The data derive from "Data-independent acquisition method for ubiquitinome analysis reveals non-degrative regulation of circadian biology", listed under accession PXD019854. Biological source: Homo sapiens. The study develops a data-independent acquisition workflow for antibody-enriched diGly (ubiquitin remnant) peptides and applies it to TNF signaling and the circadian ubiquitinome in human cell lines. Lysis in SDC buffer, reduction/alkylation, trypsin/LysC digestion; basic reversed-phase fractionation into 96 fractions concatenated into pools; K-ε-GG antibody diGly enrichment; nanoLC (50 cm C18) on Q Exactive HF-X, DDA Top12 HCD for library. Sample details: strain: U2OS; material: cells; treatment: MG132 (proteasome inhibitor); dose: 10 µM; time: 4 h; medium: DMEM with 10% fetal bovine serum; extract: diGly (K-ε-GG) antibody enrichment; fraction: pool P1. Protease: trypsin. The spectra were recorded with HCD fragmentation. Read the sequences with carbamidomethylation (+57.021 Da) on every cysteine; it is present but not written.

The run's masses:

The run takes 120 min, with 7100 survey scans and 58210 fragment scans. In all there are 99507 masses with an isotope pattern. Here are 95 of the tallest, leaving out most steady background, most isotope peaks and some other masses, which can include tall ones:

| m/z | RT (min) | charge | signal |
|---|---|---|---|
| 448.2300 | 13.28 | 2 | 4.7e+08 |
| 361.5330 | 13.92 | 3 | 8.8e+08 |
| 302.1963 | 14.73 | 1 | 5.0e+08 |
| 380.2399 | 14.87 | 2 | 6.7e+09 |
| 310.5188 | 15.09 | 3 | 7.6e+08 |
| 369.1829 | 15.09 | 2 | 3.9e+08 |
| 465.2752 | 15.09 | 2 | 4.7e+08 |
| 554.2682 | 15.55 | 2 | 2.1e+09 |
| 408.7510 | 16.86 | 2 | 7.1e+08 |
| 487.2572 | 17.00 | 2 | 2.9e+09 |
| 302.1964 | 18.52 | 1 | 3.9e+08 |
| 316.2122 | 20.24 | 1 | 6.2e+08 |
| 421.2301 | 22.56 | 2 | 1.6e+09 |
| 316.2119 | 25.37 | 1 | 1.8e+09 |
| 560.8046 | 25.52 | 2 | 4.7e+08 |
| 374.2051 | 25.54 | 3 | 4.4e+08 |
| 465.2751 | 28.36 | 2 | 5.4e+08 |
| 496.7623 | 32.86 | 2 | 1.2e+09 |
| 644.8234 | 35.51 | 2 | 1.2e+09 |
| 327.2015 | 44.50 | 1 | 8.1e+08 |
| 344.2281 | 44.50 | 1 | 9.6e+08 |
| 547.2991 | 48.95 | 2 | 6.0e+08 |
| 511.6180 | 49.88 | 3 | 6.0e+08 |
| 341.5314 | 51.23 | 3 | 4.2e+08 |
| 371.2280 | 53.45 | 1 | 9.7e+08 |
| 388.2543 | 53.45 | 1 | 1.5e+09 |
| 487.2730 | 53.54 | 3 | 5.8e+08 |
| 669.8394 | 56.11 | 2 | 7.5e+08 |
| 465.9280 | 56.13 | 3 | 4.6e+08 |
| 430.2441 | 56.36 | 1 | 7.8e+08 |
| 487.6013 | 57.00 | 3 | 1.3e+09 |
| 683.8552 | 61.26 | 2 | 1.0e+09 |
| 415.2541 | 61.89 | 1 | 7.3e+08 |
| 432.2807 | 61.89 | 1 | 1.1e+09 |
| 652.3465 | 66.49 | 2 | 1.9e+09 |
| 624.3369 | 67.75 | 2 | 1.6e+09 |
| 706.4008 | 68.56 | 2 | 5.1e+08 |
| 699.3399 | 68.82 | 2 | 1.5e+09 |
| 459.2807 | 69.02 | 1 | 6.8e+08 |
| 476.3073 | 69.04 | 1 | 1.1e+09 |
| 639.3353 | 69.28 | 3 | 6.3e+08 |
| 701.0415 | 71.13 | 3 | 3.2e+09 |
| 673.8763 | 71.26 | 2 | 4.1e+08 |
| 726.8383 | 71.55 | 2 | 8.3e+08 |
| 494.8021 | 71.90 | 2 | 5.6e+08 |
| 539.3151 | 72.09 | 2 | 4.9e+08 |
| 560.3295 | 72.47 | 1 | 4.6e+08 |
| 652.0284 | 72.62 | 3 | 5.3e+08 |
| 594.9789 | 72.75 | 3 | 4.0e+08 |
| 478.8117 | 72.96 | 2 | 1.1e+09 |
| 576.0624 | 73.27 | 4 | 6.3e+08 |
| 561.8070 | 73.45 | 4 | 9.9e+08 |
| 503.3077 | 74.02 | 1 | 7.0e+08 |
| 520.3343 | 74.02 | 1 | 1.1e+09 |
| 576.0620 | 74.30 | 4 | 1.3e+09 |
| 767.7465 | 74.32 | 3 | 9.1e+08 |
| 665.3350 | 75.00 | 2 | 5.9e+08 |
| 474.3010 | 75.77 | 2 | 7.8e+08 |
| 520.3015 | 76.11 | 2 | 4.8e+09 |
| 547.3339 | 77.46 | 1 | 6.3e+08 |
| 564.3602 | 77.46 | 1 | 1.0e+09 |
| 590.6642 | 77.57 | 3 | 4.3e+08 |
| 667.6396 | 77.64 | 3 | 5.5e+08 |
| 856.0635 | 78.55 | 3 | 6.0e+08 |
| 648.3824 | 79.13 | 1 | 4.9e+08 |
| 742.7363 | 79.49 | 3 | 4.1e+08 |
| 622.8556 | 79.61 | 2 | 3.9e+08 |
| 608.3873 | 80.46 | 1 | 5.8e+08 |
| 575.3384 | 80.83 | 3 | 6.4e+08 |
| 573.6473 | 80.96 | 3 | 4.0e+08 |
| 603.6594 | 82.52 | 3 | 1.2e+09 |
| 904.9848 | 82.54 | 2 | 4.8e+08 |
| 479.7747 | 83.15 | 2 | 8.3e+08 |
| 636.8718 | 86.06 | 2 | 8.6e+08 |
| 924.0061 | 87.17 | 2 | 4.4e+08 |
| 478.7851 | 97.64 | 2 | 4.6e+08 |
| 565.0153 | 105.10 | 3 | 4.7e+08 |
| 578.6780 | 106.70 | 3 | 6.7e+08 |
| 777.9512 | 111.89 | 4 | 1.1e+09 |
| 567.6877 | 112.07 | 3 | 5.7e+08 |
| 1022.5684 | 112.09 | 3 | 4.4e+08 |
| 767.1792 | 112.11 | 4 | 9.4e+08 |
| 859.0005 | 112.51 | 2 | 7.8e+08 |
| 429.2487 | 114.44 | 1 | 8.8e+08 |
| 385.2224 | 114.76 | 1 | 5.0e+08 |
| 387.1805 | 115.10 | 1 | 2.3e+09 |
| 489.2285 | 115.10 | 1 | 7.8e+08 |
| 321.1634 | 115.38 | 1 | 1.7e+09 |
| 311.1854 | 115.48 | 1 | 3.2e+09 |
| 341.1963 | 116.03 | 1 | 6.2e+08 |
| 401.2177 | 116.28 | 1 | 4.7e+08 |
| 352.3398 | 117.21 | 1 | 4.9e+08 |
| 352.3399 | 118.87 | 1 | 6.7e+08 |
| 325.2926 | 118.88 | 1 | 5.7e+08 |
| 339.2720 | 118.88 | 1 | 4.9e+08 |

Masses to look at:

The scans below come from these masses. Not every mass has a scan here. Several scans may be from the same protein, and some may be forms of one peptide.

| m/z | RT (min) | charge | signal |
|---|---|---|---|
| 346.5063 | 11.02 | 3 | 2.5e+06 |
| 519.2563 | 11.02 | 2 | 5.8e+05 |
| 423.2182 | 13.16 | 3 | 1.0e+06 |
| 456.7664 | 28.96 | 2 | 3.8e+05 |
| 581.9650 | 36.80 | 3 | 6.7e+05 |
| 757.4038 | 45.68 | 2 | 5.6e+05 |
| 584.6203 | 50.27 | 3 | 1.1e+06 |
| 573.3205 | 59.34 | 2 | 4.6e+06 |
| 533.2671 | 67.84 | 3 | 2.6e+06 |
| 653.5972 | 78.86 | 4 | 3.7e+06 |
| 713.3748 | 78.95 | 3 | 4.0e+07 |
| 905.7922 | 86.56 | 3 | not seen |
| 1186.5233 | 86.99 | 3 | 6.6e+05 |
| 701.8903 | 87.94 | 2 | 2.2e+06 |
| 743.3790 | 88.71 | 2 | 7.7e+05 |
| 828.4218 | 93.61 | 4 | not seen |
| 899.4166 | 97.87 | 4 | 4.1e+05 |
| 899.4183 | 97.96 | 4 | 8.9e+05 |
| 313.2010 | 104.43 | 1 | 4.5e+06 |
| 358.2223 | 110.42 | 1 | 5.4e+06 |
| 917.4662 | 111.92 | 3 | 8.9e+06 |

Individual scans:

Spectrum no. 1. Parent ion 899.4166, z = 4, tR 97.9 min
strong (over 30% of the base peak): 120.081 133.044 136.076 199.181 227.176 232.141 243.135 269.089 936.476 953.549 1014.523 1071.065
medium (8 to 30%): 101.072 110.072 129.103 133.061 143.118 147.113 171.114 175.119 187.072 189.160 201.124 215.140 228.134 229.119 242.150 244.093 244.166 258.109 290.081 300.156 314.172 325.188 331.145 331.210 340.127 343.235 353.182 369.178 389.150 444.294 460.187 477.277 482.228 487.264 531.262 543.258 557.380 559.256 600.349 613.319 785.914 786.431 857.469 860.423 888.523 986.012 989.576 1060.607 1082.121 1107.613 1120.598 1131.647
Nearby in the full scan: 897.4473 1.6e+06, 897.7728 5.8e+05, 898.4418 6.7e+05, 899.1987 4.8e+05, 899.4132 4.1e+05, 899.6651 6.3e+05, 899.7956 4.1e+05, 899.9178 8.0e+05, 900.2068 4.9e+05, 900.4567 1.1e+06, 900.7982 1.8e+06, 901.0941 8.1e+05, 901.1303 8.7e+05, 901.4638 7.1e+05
Ion assignments:
y1 +R: 175.12
y2 +G: 232.14
y3 +V: 331.21
y4 +L: 444.29
y5 +L: 557.38
y15^2: 860.42
b2 +EG: 187.07
b3 +A: 258.11
b6 +LEL: 613.32
b4-H2O: 353.18
b5-H2O: 482.23
internal-GAL: 242.15
internal-LAD: 300.16
internal-ALE: 314.17
internal-DLC: 389.15
internal-ADLC: 460.19
immonium Q: 101.07
immonium H: 110.07
immonium F: 120.08
immonium C(cam): 133.04
Rank 1: EGALELLADLCENM(+15.99)DNAADFCQLSGM(+15.99)HLLVGR (confidence 0.90)

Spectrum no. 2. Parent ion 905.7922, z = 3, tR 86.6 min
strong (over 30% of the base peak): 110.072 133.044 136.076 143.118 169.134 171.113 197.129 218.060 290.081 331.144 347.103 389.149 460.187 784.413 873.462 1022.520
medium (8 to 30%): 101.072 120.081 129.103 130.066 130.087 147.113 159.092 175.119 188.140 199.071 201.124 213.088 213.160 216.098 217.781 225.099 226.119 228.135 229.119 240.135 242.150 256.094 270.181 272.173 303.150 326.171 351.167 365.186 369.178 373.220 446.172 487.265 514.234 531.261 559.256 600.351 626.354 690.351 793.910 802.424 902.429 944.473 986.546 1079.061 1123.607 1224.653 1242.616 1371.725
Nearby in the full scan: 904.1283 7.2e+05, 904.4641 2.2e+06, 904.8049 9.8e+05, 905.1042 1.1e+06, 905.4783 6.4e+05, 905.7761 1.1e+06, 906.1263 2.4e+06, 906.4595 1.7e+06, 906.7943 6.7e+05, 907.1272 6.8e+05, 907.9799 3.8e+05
Ion assignments: no assignments
Rank 1: not identified

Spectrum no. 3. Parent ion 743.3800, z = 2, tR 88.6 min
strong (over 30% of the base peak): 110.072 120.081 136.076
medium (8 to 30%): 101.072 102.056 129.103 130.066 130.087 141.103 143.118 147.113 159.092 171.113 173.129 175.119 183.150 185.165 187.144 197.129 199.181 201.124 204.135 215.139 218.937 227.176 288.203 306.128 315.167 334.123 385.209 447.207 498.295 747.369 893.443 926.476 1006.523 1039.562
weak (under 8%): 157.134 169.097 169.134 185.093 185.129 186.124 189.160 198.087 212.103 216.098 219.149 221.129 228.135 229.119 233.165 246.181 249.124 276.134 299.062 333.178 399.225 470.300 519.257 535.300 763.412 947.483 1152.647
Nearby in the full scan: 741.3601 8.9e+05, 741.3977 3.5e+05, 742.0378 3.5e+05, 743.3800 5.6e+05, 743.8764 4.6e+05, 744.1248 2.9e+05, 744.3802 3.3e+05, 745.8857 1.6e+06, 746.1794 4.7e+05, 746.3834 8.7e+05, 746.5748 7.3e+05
Ion assignments:
y1 +R: 175.12
y2 +I: 288.20
y6: 763.41
y7 +Y: 926.48
y8 +L: 1039.56
y9 +I: 1152.65
b2 +M(+15.99)W: 334.12
b3 +I: 447.21
a2: 306.13
immonium Q: 101.07
immonium E: 102.06
immonium F: 120.08
immonium Y: 136.08
immonium W: 159.09
Rank 1: M(+15.99)WILYAQFEIR (confidence 0.80)

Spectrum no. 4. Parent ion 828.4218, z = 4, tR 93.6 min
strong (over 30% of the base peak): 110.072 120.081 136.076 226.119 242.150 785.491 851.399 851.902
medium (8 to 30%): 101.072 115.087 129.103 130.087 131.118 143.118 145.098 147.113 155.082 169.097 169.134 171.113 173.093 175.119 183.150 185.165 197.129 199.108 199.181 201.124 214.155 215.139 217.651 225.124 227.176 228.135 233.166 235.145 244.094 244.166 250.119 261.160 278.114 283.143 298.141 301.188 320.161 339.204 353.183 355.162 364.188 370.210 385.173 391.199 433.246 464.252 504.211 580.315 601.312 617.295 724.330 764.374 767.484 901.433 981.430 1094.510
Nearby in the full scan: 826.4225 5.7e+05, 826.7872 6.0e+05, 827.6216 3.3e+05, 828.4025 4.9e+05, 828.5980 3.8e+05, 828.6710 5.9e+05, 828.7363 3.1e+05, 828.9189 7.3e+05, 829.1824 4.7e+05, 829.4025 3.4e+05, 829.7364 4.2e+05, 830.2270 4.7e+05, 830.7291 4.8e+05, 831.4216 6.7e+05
Ion assignments:
y1 +K: 147.11
y2 +P: 244.17
y3 +G: 301.19
y4 +Y: 464.25
y5 +H: 601.31
y6 +Y: 764.37
y7 +H: 901.43
y15^2: 851.40
b2 +TA: 173.09
b3 +F: 320.16
b4 +L: 433.25
b5 +F: 580.32
y1-H2O: 129.10
y1-NH3: 130.09
b2-H2O: 155.08
a2: 145.10
internal-LPQ: 339.20
internal-PTAD: 385.17
internal-YNI: 391.20
immonium Q: 101.07
immonium H: 110.07
immonium F: 120.08
immonium Y: 136.08
y15^2 isotope: 851.90
Rank 1: TAFLFILPQYNISVPTADSETVHYHYGPK selected as M+2 (confidence 0.60); else TAFLFILPQYN(+0.98)ISVPTADSETVHYHYGPK selected as M+1 (confidence 0.20); else TAFLFILPQ(+0.98)YNISVPTADSETVHYHYGPK selected as M+1 (confidence 0.05)
Either deamidation, or the instrument picked a heavier isotope.

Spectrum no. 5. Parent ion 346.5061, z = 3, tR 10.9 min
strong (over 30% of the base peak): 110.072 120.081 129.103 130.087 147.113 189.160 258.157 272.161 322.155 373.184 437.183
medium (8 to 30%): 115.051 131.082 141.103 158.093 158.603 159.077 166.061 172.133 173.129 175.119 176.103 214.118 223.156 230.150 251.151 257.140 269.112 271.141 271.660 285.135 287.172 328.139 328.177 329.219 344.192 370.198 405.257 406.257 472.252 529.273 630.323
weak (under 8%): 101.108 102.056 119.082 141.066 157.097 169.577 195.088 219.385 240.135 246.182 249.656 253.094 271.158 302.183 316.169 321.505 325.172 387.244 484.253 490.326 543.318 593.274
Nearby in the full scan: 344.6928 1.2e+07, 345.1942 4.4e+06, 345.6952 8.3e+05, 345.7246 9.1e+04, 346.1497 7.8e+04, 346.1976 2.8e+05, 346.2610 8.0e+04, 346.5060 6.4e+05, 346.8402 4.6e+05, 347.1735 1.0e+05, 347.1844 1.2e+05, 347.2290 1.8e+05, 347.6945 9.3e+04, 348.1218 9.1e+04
Ion assignments:
y1 +R: 175.12
y2 +M(+15.99): 322.16
y3 +D: 437.18
y5 +GV: 593.27
b2 +TK(+114.04): 344.19
y1-NH3: 158.09
y2-CH4SO: 258.16
y3-CH4SO: 373.18
y4-CH4SO: 472.25
y5-CH4SO: 529.27
y6-CH4SO: 630.32
b3-H2O^2: 214.12
b4-H2O: 484.25
precursor-CH4SO^3: 325.17
Rank 1: TK(+114.04)TGVDM(+15.99)R (confidence 0.90)

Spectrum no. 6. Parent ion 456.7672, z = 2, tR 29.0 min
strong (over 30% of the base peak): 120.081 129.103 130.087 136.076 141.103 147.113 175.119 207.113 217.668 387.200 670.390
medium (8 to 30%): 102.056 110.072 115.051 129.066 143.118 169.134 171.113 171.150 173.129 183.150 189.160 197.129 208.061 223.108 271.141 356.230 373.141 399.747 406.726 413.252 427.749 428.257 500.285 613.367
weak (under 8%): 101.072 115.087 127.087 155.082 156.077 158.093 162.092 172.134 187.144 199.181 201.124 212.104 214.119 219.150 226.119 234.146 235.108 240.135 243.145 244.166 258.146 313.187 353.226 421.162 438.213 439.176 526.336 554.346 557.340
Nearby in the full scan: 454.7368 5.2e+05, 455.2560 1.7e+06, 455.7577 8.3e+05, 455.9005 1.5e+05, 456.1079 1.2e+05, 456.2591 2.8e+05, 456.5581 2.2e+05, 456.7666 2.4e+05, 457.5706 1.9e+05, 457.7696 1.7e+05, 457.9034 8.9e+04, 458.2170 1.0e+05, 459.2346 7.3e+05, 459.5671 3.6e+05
Ion assignments:
y1 +R: 175.12
y3 +PD: 387.20
y4 +L: 500.29
y5 +L: 613.37
y6 +G: 670.39
b3 +K(+114.04)GL: 413.25
b4 +L: 526.34
y1-NH3: 158.09
Rank 1: K(+114.04)GLLPDR (confidence 0.99)

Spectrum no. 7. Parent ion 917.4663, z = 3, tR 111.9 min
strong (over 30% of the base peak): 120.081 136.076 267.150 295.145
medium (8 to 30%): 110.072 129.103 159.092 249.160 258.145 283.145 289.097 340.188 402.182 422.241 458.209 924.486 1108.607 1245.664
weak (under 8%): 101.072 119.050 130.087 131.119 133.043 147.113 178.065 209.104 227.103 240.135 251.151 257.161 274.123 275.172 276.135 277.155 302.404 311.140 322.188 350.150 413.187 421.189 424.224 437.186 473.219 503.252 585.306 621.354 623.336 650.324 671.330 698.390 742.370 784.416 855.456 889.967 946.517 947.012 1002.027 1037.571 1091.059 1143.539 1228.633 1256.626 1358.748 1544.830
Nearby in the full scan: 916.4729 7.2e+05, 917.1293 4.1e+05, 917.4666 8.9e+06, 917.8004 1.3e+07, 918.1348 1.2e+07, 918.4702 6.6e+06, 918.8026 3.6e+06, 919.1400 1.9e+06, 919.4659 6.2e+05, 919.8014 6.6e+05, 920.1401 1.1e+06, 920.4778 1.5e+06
Ion assignments:
y1 +K: 147.11
y2 +Q: 275.17
y3 +F: 422.24
y4 +Y: 585.31
y5 +L: 698.39
y7 +PE: 924.49
y8 +L: 1037.57
y9 +A: 1108.61
y10 +H: 1245.66
y10^2: 623.34
y11 +L: 1358.75
y12 +W: 1544.83
y14^2 +AY: 889.97
y15^2 +L: 946.52
y19^2: 1228.63
b2 +FF: 295.15
b3 +Y: 458.21
y1-H2O: 129.10
y1-NH3: 130.09
y2-H2O: 257.16
y2-NH3: 258.15
y16-NH3^2: 1002.03
a2: 267.15
internal-HA: 209.10
internal-PE: 227.10
internal-YL-CO: 249.16
internal-LH: 251.15
internal-LC: 274.12
internal-FQ: 276.14
internal-YL: 277.16
internal-FY-CO: 283.15
internal-CQ: 289.10
internal-FY: 311.14
internal-LHA: 322.19
internal-LPE: 340.19
internal-YW: 350.15
internal-LCQ: 402.18
internal-AYW: 421.19
internal-FYL: 424.22
internal-YLC: 437.19
internal-CQLA: 473.22
internal-PELY: 503.25
internal-PELYF: 650.32
immonium Q: 101.07
immonium H: 110.07
immonium F: 120.08
immonium C(cam): 133.04
immonium Y: 136.08
immonium W: 159.09
y15^2 isotope: 947.01
Rank 1: FFYLCQLAYWLHALPELYFQK (confidence 0.99)

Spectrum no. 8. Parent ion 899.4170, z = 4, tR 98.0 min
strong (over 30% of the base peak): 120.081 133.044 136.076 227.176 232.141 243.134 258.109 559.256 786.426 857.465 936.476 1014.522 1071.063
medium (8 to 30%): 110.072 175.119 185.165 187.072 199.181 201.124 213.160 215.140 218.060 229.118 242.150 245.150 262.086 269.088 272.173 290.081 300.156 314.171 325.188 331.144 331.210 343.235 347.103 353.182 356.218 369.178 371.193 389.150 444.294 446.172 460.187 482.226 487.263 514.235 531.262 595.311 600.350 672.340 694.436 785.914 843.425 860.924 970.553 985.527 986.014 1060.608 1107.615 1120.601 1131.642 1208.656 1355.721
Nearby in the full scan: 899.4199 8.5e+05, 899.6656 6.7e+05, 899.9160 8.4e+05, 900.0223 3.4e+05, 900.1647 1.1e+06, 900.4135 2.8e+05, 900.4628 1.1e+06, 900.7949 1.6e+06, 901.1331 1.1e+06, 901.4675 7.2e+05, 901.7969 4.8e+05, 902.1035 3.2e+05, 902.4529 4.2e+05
The same precursor as scan 1 and at about the same time. The peaks in common include scan 1's b2, b3, y1, y2, y3 and y4.
Ion assignments:
y1 +R: 175.12
y2 +G: 232.14
y3 +V: 331.21
y4 +L: 444.29
y6 +HL: 694.44
y9 +SGM(+15.99): 985.53
b2 +EG: 187.07
b3 +A: 258.11
b4 +L: 371.19
y11-H2O: 1208.66
b4-H2O: 353.18
b5-H2O: 482.23
b6-H2O: 595.31
internal-GAL: 242.15
internal-LAD: 300.16
internal-ALE: 314.17
internal-LEL: 356.22
internal-DLC: 389.15
internal-ADLC: 460.19
immonium H: 110.07
immonium F: 120.08
immonium C(cam): 133.04
Rank 1: EGALELLADLCENM(+15.99)DNAADFCQLSGM(+15.99)HLLVGR (confidence 0.90)

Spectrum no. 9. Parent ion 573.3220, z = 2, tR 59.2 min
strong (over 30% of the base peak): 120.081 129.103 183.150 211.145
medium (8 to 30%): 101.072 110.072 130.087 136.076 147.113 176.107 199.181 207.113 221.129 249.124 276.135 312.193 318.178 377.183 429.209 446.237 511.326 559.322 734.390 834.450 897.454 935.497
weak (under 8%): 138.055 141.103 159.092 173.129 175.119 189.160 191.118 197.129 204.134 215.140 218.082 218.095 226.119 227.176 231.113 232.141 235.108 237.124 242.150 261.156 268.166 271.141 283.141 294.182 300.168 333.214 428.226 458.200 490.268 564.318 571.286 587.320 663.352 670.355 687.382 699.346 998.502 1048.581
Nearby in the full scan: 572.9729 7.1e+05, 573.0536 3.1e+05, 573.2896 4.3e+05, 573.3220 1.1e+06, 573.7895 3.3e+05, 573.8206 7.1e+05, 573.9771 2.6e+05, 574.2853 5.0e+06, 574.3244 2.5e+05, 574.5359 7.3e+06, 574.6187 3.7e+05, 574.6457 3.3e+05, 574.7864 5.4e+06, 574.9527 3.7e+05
Ion assignments:
y1 +K: 147.11
y2 +N: 261.16
y3 +G: 318.18
y4 +Q: 446.24
y5 +I: 559.32
y6 +Q: 687.38
y7 +F: 834.45
y8 +T: 935.50
y9 +L: 1048.58
b2 +PL: 211.15
b3 +T: 312.19
b5 +FQ: 587.32
y1-H2O: 129.10
y1-NH3: 130.09
y3-H2O: 300.17
y4-H2O: 428.23
y4-NH3: 429.21
y6-NH3: 670.36
b3-H2O: 294.18
a2: 183.15
precursor-H2O^2: 564.32
internal-LT-H2O: 197.13
internal-LT: 215.14
internal-TF-CO: 221.13
internal-TF-H2O: 231.11
internal-QI: 242.15
internal-TF: 249.12
internal-FQ: 276.14
internal-TFQ: 377.18
internal-LTFQ: 490.27
immonium Q: 101.07
immonium F: 120.08
Rank 1: PLTFQIQGNK (confidence 0.99)

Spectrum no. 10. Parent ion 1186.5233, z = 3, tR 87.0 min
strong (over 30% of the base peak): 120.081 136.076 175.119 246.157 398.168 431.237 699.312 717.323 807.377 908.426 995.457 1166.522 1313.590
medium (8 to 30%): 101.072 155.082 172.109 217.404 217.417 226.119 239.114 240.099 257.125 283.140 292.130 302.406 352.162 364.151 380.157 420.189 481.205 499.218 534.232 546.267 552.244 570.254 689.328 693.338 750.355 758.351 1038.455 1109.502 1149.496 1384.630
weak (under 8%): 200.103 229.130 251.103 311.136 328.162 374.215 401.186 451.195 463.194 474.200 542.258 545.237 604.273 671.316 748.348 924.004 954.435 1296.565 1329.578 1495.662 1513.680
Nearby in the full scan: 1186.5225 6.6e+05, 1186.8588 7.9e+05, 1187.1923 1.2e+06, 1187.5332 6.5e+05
Ion assignments:
y1 +R: 175.12
y2 +A: 246.16
y3 +Q: 374.22
y4 +G: 431.24
y5 +D: 546.27
y6 +F: 693.34
y7 +G: 750.36
y8 +G: 807.38
y9 +T: 908.43
y10 +S: 995.46
y11 +N: 1109.50
y12 +G: 1166.52
y13 +F: 1313.59
y14 +A: 1384.63
b2 +PG: 155.08
b3 +A: 226.12
b4 +G: 283.14
b5 +D: 398.17
b6 +T: 499.22
b7 +A: 570.25
b8 +F: 717.32
y2-NH3: 229.13
y12-NH3: 1149.50
y13-NH3: 1296.57
y15-NH3: 1495.66
b5-H2O: 380.16
b6-H2O: 481.21
b7-H2O: 552.24
b8-H2O: 699.31
b11-H2O: 954.44
a7: 542.26
a8: 689.33
internal-QA-CO: 172.11
internal-QA: 200.10
internal-QQ: 257.13
internal-YQ: 292.13
internal-QQA: 328.16
internal-TFD: 364.15
internal-YQQ: 420.19
immonium Q: 101.07
immonium F: 120.08
immonium Y: 136.08
Rank 1: PGAGDTAFPGTGGFSATFDYQQAFGNSTGGFDGQAR (confidence 0.95)

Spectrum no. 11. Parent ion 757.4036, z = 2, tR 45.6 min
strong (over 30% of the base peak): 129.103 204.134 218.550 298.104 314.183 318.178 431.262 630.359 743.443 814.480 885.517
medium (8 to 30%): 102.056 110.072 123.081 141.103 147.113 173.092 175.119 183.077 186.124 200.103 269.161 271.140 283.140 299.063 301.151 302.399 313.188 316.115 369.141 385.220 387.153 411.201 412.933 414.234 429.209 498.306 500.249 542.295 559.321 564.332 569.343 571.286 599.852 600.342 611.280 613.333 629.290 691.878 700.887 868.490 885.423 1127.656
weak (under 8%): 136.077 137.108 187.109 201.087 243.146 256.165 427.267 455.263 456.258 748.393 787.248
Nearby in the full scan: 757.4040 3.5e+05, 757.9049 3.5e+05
Ion assignments:
y1 +K: 147.11
y2 +G: 204.13
y3 +N: 318.18
y4 +L: 431.26
y5 +Q: 559.32
y6 +A: 630.36
y7 +I: 743.44
y8 +A: 814.48
y9 +A: 885.52
y10 +K(+114.04): 1127.66
y10^2: 564.33
y11^2 +A: 599.85
b2 +EA: 201.09
b3 +D: 316.12
b4 +A: 387.15
b5 +K(+114.04): 629.29
y1-H2O: 129.10
y2-H2O: 186.12
y2-NH3: 187.11
y3-NH3: 301.15
y4-NH3: 414.23
y5-NH3: 542.30
y6-NH3: 613.33
y9-NH3: 868.49
b2-H2O: 183.08
b3-H2O: 298.10
b4-H2O: 369.14
b5-H2O: 611.28
a1: 102.06
a2: 173.09
precursor-H2O^2: 748.39
internal-AQ: 200.10
internal-AAI: 256.17
internal-IAQ: 313.19
internal-AK(+114.04): 314.18
internal-AK(+114.04)A: 385.22
internal-DAK(+114.04): 429.21
internal-AK(+114.04)AA: 456.26
internal-K(+114.04)AAI: 498.31
internal-ADAK(+114.04): 500.25
Rank 1: EADAK(+114.04)AAIAQLNGK (confidence 0.99)

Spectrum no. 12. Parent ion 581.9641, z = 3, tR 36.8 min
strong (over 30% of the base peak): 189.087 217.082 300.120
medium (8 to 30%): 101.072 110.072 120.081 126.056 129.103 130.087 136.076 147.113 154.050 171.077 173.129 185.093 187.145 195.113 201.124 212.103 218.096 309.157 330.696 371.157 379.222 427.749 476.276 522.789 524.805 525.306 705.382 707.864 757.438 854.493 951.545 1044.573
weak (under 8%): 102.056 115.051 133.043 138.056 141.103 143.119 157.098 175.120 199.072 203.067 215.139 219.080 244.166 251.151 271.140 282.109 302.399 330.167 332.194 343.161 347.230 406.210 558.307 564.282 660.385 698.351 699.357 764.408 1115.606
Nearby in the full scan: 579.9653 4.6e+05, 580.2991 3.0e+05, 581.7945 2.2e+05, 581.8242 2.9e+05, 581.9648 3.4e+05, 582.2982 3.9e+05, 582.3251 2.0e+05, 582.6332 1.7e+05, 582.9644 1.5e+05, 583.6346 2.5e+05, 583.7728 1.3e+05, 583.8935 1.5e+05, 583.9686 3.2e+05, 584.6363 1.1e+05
Ion assignments:
y1 +K: 147.11
y3 +SL: 347.23
y4 +E: 476.28
y6 +TQ: 705.38
y8 +PK(+114.04): 1044.57
y8^2: 522.79
y9 +A: 1115.61
y9^2: 558.31
y12^2 +PSD: 707.86
y13^2 +I: 764.41
b2 +SE: 217.08
b3 +I: 330.17
y1-H2O: 129.10
y1-NH3: 130.09
y12-NH3^2: 699.36
b2-H2O: 199.07
a2: 189.09
internal-PSD-H2O: 282.11
internal-PSD: 300.12
internal-PSDA: 371.16
internal-PK(+114.04)TQE: 698.35
immonium Q: 101.07
immonium E: 102.06
Rank 1: SEIPSDAPK(+114.04)TQESLK (confidence 0.99)

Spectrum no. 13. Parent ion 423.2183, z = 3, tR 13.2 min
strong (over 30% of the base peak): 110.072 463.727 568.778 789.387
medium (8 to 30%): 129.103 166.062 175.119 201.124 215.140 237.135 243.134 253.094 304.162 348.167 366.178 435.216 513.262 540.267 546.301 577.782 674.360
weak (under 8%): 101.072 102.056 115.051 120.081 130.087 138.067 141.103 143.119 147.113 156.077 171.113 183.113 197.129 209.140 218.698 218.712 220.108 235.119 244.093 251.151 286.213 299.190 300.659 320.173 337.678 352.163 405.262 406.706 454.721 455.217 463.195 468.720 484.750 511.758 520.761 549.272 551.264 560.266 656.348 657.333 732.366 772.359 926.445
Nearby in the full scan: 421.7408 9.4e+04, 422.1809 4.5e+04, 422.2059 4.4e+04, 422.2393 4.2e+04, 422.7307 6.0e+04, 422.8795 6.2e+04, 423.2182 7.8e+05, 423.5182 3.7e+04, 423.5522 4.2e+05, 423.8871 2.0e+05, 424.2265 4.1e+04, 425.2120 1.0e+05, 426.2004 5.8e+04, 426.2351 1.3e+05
Ion assignments:
y1 +R: 175.12
y2 +E: 304.16
y3 +K(+114.04): 546.30
y4 +Q: 674.36
y5 +D: 789.39
y6 +H: 926.45
y6^2: 463.73
y7^2 +V: 513.26
y8^2 +E: 577.78
b2 +IE: 243.13
y4-H2O: 656.35
y4-NH3: 657.33
y5-NH3: 772.36
y6-H2O^2: 454.72
y6-NH3^2: 455.22
y8-H2O^2: 568.78
a2: 215.14
internal-VH-CO: 209.14
internal-VH: 237.14
internal-DQ: 244.09
internal-HD: 253.09
internal-EVH-H2O: 348.17
internal-VHD: 352.16
internal-EVH: 366.18
immonium Q: 101.07
immonium E: 102.06
immonium H: 110.07
Rank 1: IEVHDQK(+114.04)ER (confidence 0.99)

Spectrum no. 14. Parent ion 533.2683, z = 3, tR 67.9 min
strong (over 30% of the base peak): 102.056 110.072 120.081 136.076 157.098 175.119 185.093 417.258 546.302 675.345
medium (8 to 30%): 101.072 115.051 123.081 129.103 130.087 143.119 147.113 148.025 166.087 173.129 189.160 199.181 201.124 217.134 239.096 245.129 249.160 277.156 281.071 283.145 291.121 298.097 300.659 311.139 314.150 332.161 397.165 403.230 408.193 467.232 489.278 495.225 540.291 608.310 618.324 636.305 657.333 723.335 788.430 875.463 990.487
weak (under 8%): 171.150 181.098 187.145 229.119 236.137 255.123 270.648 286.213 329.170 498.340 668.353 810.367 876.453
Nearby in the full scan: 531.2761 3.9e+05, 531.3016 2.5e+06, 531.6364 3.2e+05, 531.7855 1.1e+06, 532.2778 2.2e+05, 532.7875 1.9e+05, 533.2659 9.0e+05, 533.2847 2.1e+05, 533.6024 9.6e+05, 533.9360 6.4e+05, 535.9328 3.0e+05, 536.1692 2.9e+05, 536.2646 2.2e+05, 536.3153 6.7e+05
Ion assignments:
y1 +R: 175.12
y2 +K(+114.04): 417.26
y3 +E: 546.30
y4 +E: 675.35
y5 +L: 788.43
y6 +S: 875.46
y7 +D: 990.49
b2 +SP: 185.09
b3 +F: 332.16
b4 +Y: 495.23
b5 +L: 608.31
b6 +D: 723.34
b7 +S: 810.37
y4-H2O: 657.33
y4-H2O^2: 329.17
b3-H2O: 314.15
a2: 157.10
a4: 467.23
internal-SL-CO: 173.13
internal-SL: 201.12
internal-PF-CO: 217.13
internal-LD: 229.12
internal-PF: 245.13
internal-YL-CO: 249.16
internal-YL: 277.16
internal-FY-CO: 283.15
internal-FY: 311.14
internal-PFY: 408.19
internal-PFYLD: 636.31
immonium E: 102.06
immonium F: 120.08
immonium Y: 136.08
Rank 1: SPFYLDSLEEK(+114.04)R (confidence 0.99)

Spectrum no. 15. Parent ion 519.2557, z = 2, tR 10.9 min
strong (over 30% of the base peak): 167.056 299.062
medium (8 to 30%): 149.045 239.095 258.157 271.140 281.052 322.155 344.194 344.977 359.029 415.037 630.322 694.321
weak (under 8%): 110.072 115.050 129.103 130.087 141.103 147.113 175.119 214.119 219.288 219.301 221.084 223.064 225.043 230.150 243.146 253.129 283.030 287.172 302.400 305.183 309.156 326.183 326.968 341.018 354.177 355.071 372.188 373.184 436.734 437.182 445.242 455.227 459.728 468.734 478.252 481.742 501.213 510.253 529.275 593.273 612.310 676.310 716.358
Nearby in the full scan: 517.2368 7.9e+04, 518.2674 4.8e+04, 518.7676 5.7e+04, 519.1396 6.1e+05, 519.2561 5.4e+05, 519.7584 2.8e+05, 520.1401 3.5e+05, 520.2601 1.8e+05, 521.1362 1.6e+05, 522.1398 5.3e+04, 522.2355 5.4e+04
Same neutral mass as scan 5, in a different charge state and at about the same time. The peaks in common include that scan's b2, y1, y2, y3 and y5.
Ion assignments:
y1 +R: 175.12
y2 +M(+15.99): 322.16
y3 +D: 437.18
y5 +GV: 593.27
y6 +T: 694.32
y7^2 +K(+114.04): 468.73
b2 +TK(+114.04): 344.19
b3 +T: 445.24
b6 +GVD: 716.36
y2-CH4SO: 258.16
y3-CH4SO: 373.18
y5-CH4SO: 529.28
y6-CH4SO: 630.32
y6-H2O: 676.31
y7-CH4SO^2: 436.73
y7-H2O^2: 459.73
b2-H2O: 326.18
precursor-H2O^2: 510.25
Rank 1: TK(+114.04)TGVDM(+15.99)R (confidence 0.90)

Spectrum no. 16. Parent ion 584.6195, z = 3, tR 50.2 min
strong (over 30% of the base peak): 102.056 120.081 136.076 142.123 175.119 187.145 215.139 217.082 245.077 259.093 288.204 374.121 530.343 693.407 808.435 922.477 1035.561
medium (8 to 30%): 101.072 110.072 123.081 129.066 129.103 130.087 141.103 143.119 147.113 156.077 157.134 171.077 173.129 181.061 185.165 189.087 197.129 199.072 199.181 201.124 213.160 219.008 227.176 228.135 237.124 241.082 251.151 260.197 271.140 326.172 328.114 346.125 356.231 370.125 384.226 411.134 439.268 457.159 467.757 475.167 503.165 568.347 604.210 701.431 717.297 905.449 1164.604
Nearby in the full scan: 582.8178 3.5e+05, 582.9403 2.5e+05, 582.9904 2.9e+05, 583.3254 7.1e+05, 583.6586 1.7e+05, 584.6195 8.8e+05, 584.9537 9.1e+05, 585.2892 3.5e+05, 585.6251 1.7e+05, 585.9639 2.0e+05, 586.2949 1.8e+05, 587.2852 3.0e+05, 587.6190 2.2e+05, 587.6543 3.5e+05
Ion assignments:
y1 +R: 175.12
y2 +L: 288.20
y3 +K(+114.04): 530.34
y4 +Y: 693.41
y5 +D: 808.44
y6 +N: 922.48
y7 +L: 1035.56
y8 +E: 1164.60
b2 +IT: 215.14
b6: 717.30
y6-NH3: 905.45
b2-H2O: 197.13
a2: 187.15
internal-TD-CO: 189.09
internal-TD-H2O: 199.07
internal-TD: 217.08
internal-LN: 228.14
internal-EE-H2O: 241.08
internal-DE: 245.08
internal-EE: 259.09
internal-TDE-H2O: 328.11
internal-TDE: 346.13
internal-K(+114.04)L: 356.23
internal-DEE: 374.12
internal-TDEE: 475.17
internal-DEEE: 503.17
immonium E: 102.06
immonium Y: 136.08
Rank 1: ITDEEELNDYK(+114.04)LR (confidence 0.99)

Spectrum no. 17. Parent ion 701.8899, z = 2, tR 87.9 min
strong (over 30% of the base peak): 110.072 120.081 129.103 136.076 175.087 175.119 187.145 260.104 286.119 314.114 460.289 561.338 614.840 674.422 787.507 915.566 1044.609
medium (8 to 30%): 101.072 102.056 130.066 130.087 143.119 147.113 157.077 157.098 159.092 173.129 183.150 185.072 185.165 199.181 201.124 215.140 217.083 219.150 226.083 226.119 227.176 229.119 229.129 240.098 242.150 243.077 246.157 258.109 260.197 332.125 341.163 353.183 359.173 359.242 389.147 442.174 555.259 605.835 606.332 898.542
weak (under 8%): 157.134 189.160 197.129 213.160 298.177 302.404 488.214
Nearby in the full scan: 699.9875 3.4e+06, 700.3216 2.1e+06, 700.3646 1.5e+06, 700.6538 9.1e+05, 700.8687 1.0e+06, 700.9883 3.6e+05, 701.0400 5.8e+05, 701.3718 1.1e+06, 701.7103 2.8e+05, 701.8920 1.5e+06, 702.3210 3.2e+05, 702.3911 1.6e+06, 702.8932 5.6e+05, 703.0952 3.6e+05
Ion assignments: no assignments
Rank 1: unknown

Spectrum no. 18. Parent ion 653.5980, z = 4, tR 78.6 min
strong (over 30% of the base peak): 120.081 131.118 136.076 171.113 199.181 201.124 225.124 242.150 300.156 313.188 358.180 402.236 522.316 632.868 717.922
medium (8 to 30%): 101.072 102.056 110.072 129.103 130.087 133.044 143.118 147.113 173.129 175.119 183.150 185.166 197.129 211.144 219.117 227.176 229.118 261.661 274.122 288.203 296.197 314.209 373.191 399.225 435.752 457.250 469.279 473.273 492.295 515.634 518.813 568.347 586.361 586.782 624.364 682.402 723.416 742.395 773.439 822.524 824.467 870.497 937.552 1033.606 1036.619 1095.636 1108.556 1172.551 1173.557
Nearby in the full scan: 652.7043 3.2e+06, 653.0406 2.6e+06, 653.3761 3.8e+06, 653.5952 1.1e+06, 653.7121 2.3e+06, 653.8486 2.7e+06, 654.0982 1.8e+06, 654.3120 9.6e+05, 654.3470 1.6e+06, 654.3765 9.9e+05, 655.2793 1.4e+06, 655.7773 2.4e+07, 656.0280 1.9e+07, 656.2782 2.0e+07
Ion assignments:
y1 +R: 175.12
y2 +I: 288.20
y4 +PH: 522.32
y4^2: 261.66
y6 +GY: 742.40
y10: 1172.55
y10^2: 586.78
b8: 870.50
b8^2: 435.75
b9^2 +L: 492.30
y10-CH4SO: 1108.56
immonium Q: 101.07
immonium H: 110.07
immonium Y: 136.08
y10 isotope: 1173.56
Rank 1: LHHLQLGALPLM(+15.99)VPDM(+15.99)AGYPHIR (confidence 0.90)

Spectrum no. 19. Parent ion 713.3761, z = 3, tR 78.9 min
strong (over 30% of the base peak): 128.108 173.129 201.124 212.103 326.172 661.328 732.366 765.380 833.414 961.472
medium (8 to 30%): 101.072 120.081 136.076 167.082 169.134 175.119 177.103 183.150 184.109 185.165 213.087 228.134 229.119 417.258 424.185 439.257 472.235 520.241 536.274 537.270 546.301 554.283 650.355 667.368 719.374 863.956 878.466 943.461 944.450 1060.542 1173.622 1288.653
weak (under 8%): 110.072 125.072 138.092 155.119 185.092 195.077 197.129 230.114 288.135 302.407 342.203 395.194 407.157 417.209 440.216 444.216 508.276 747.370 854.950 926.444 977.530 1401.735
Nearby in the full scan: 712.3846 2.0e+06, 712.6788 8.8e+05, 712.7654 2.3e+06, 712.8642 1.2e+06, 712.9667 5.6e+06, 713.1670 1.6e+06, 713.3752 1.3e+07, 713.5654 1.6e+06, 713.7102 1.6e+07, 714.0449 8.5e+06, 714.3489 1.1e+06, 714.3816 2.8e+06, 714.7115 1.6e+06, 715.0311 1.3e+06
Ion assignments:
y1 +R: 175.12
y2 +K(+114.04): 417.26
y3 +E: 546.30
y4 +D: 661.33
y5 +A: 732.37
y6 +T: 833.41
y6^2: 417.21
y7 +Q: 961.47
y8 +V: 1060.54
y9 +L: 1173.62
y10 +D: 1288.65
y11 +L: 1401.74
y14^2 +PDL: 863.96
b2 +VT: 201.12
y7-H2O: 943.46
y7-NH3: 944.45
y7-H2O^2: 472.24
y14-H2O^2: 854.95
b4-NH3: 395.19
b7-H2O: 719.37
a2: 173.13
internal-PN-CO: 184.11
internal-PD-CO: 185.09
internal-PN: 212.10
internal-PD: 213.09
internal-VQ: 228.13
internal-DL: 229.12
internal-QT: 230.11
internal-PDL: 326.17
internal-DLL: 342.20
internal-PNPD: 424.19
internal-PDLL: 439.26
internal-NPDL: 440.22
internal-PNPDL: 537.27
internal-PDLLD: 554.28
internal-PNPDLL: 650.36
internal-PDLLDL: 667.37
immonium Q: 101.07
Rank 1: VTPNPDLLDLVQTADEK(+114.04)R (confidence 0.99)

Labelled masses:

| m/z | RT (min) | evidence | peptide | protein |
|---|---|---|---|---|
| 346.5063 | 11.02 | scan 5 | TK(+114.04)TGVDM(+15.99)R | ADCY3 |
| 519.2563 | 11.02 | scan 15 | TK(+114.04)TGVDM(+15.99)R | ADCY3 |
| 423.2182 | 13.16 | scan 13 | IEVHDQK(+114.04)ER | ADCY3 |
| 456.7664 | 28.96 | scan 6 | K(+114.04)GLLPDR | ADCY3 |
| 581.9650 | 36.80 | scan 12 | SEIPSDAPK(+114.04)TQESLK | RNF111 |
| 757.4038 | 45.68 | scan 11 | EADAK(+114.04)AAIAQLNGK | RBM14 |
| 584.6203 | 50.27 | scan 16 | ITDEEELNDYK(+114.04)LR | CRNKL1 |
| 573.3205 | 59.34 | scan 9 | PLTFQIQGNK | SRCAP |
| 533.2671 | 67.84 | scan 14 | SPFYLDSLEEK(+114.04)R | SRCAP |
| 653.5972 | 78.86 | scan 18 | LHHLQLGALPLM(+15.99)VPDM(+15.99)AGYPHIR | RNF111 |
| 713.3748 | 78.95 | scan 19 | VTPNPDLLDLVQTADEK(+114.04)R | SYNPO |
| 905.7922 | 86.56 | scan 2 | not assigned | - |
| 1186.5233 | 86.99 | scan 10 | PGAGDTAFPGTGGFSATFDYQQAFGNSTGGFDGQAR | RBM14 |
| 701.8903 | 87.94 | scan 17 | not assigned | - |
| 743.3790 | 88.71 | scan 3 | M(+15.99)WILYAQFEIR (uncertain) | CRNKL1, if the peptide is right |
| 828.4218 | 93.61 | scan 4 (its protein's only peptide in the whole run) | TAFLFILPQYNISVPTADSETVHYHYGPK selected as M+2 (uncertain) | TRAM2 (rests on one peptide) |
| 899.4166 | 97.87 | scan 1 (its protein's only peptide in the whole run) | EGALELLADLCENM(+15.99)DNAADFCQLSGM(+15.99)HLLVGR | HSPBP1 (rests on one peptide) |
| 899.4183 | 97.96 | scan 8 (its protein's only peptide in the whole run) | EGALELLADLCENM(+15.99)DNAADFCQLSGM(+15.99)HLLVGR | HSPBP1 (rests on one peptide) |
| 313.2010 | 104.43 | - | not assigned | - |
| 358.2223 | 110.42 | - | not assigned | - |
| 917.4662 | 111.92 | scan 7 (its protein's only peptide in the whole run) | FFYLCQLAYWLHALPELYFQK | TRAM2 (rests on one peptide) |

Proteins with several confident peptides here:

- Scans 4 and 7: 2 peptides of Translocating chain-associated membrane protein 2 (TRAM2, Q15035). These scans cover residues 45-73 and 162-182 of its 370 residues.
- Scans 5, 6, 13 and 15: 3 peptides of Adenylate cyclase type 3 (ADCY3, O60266). These scans cover residues 127-133, 405-412 and 872-880 of its 1144 residues.
- Scans 9 and 14: 2 peptides of Helicase SRCAP (SRCAP, Q6ZRS2). These scans cover residues 1206-1215 and 1882-1893 of its 3230 residues.
- Scans 10 and 11: 2 peptides of RNA-binding protein 14 (RBM14, Q96PK6). These scans cover residues 122-135 and 168-203 of its 669 residues.
- Scans 12 and 18: 2 peptides of E3 ubiquitin-protein ligase Arkadia (RNF111, Q6ZNA4). These scans cover residues 20-34 and 839-861 of its 994 residues.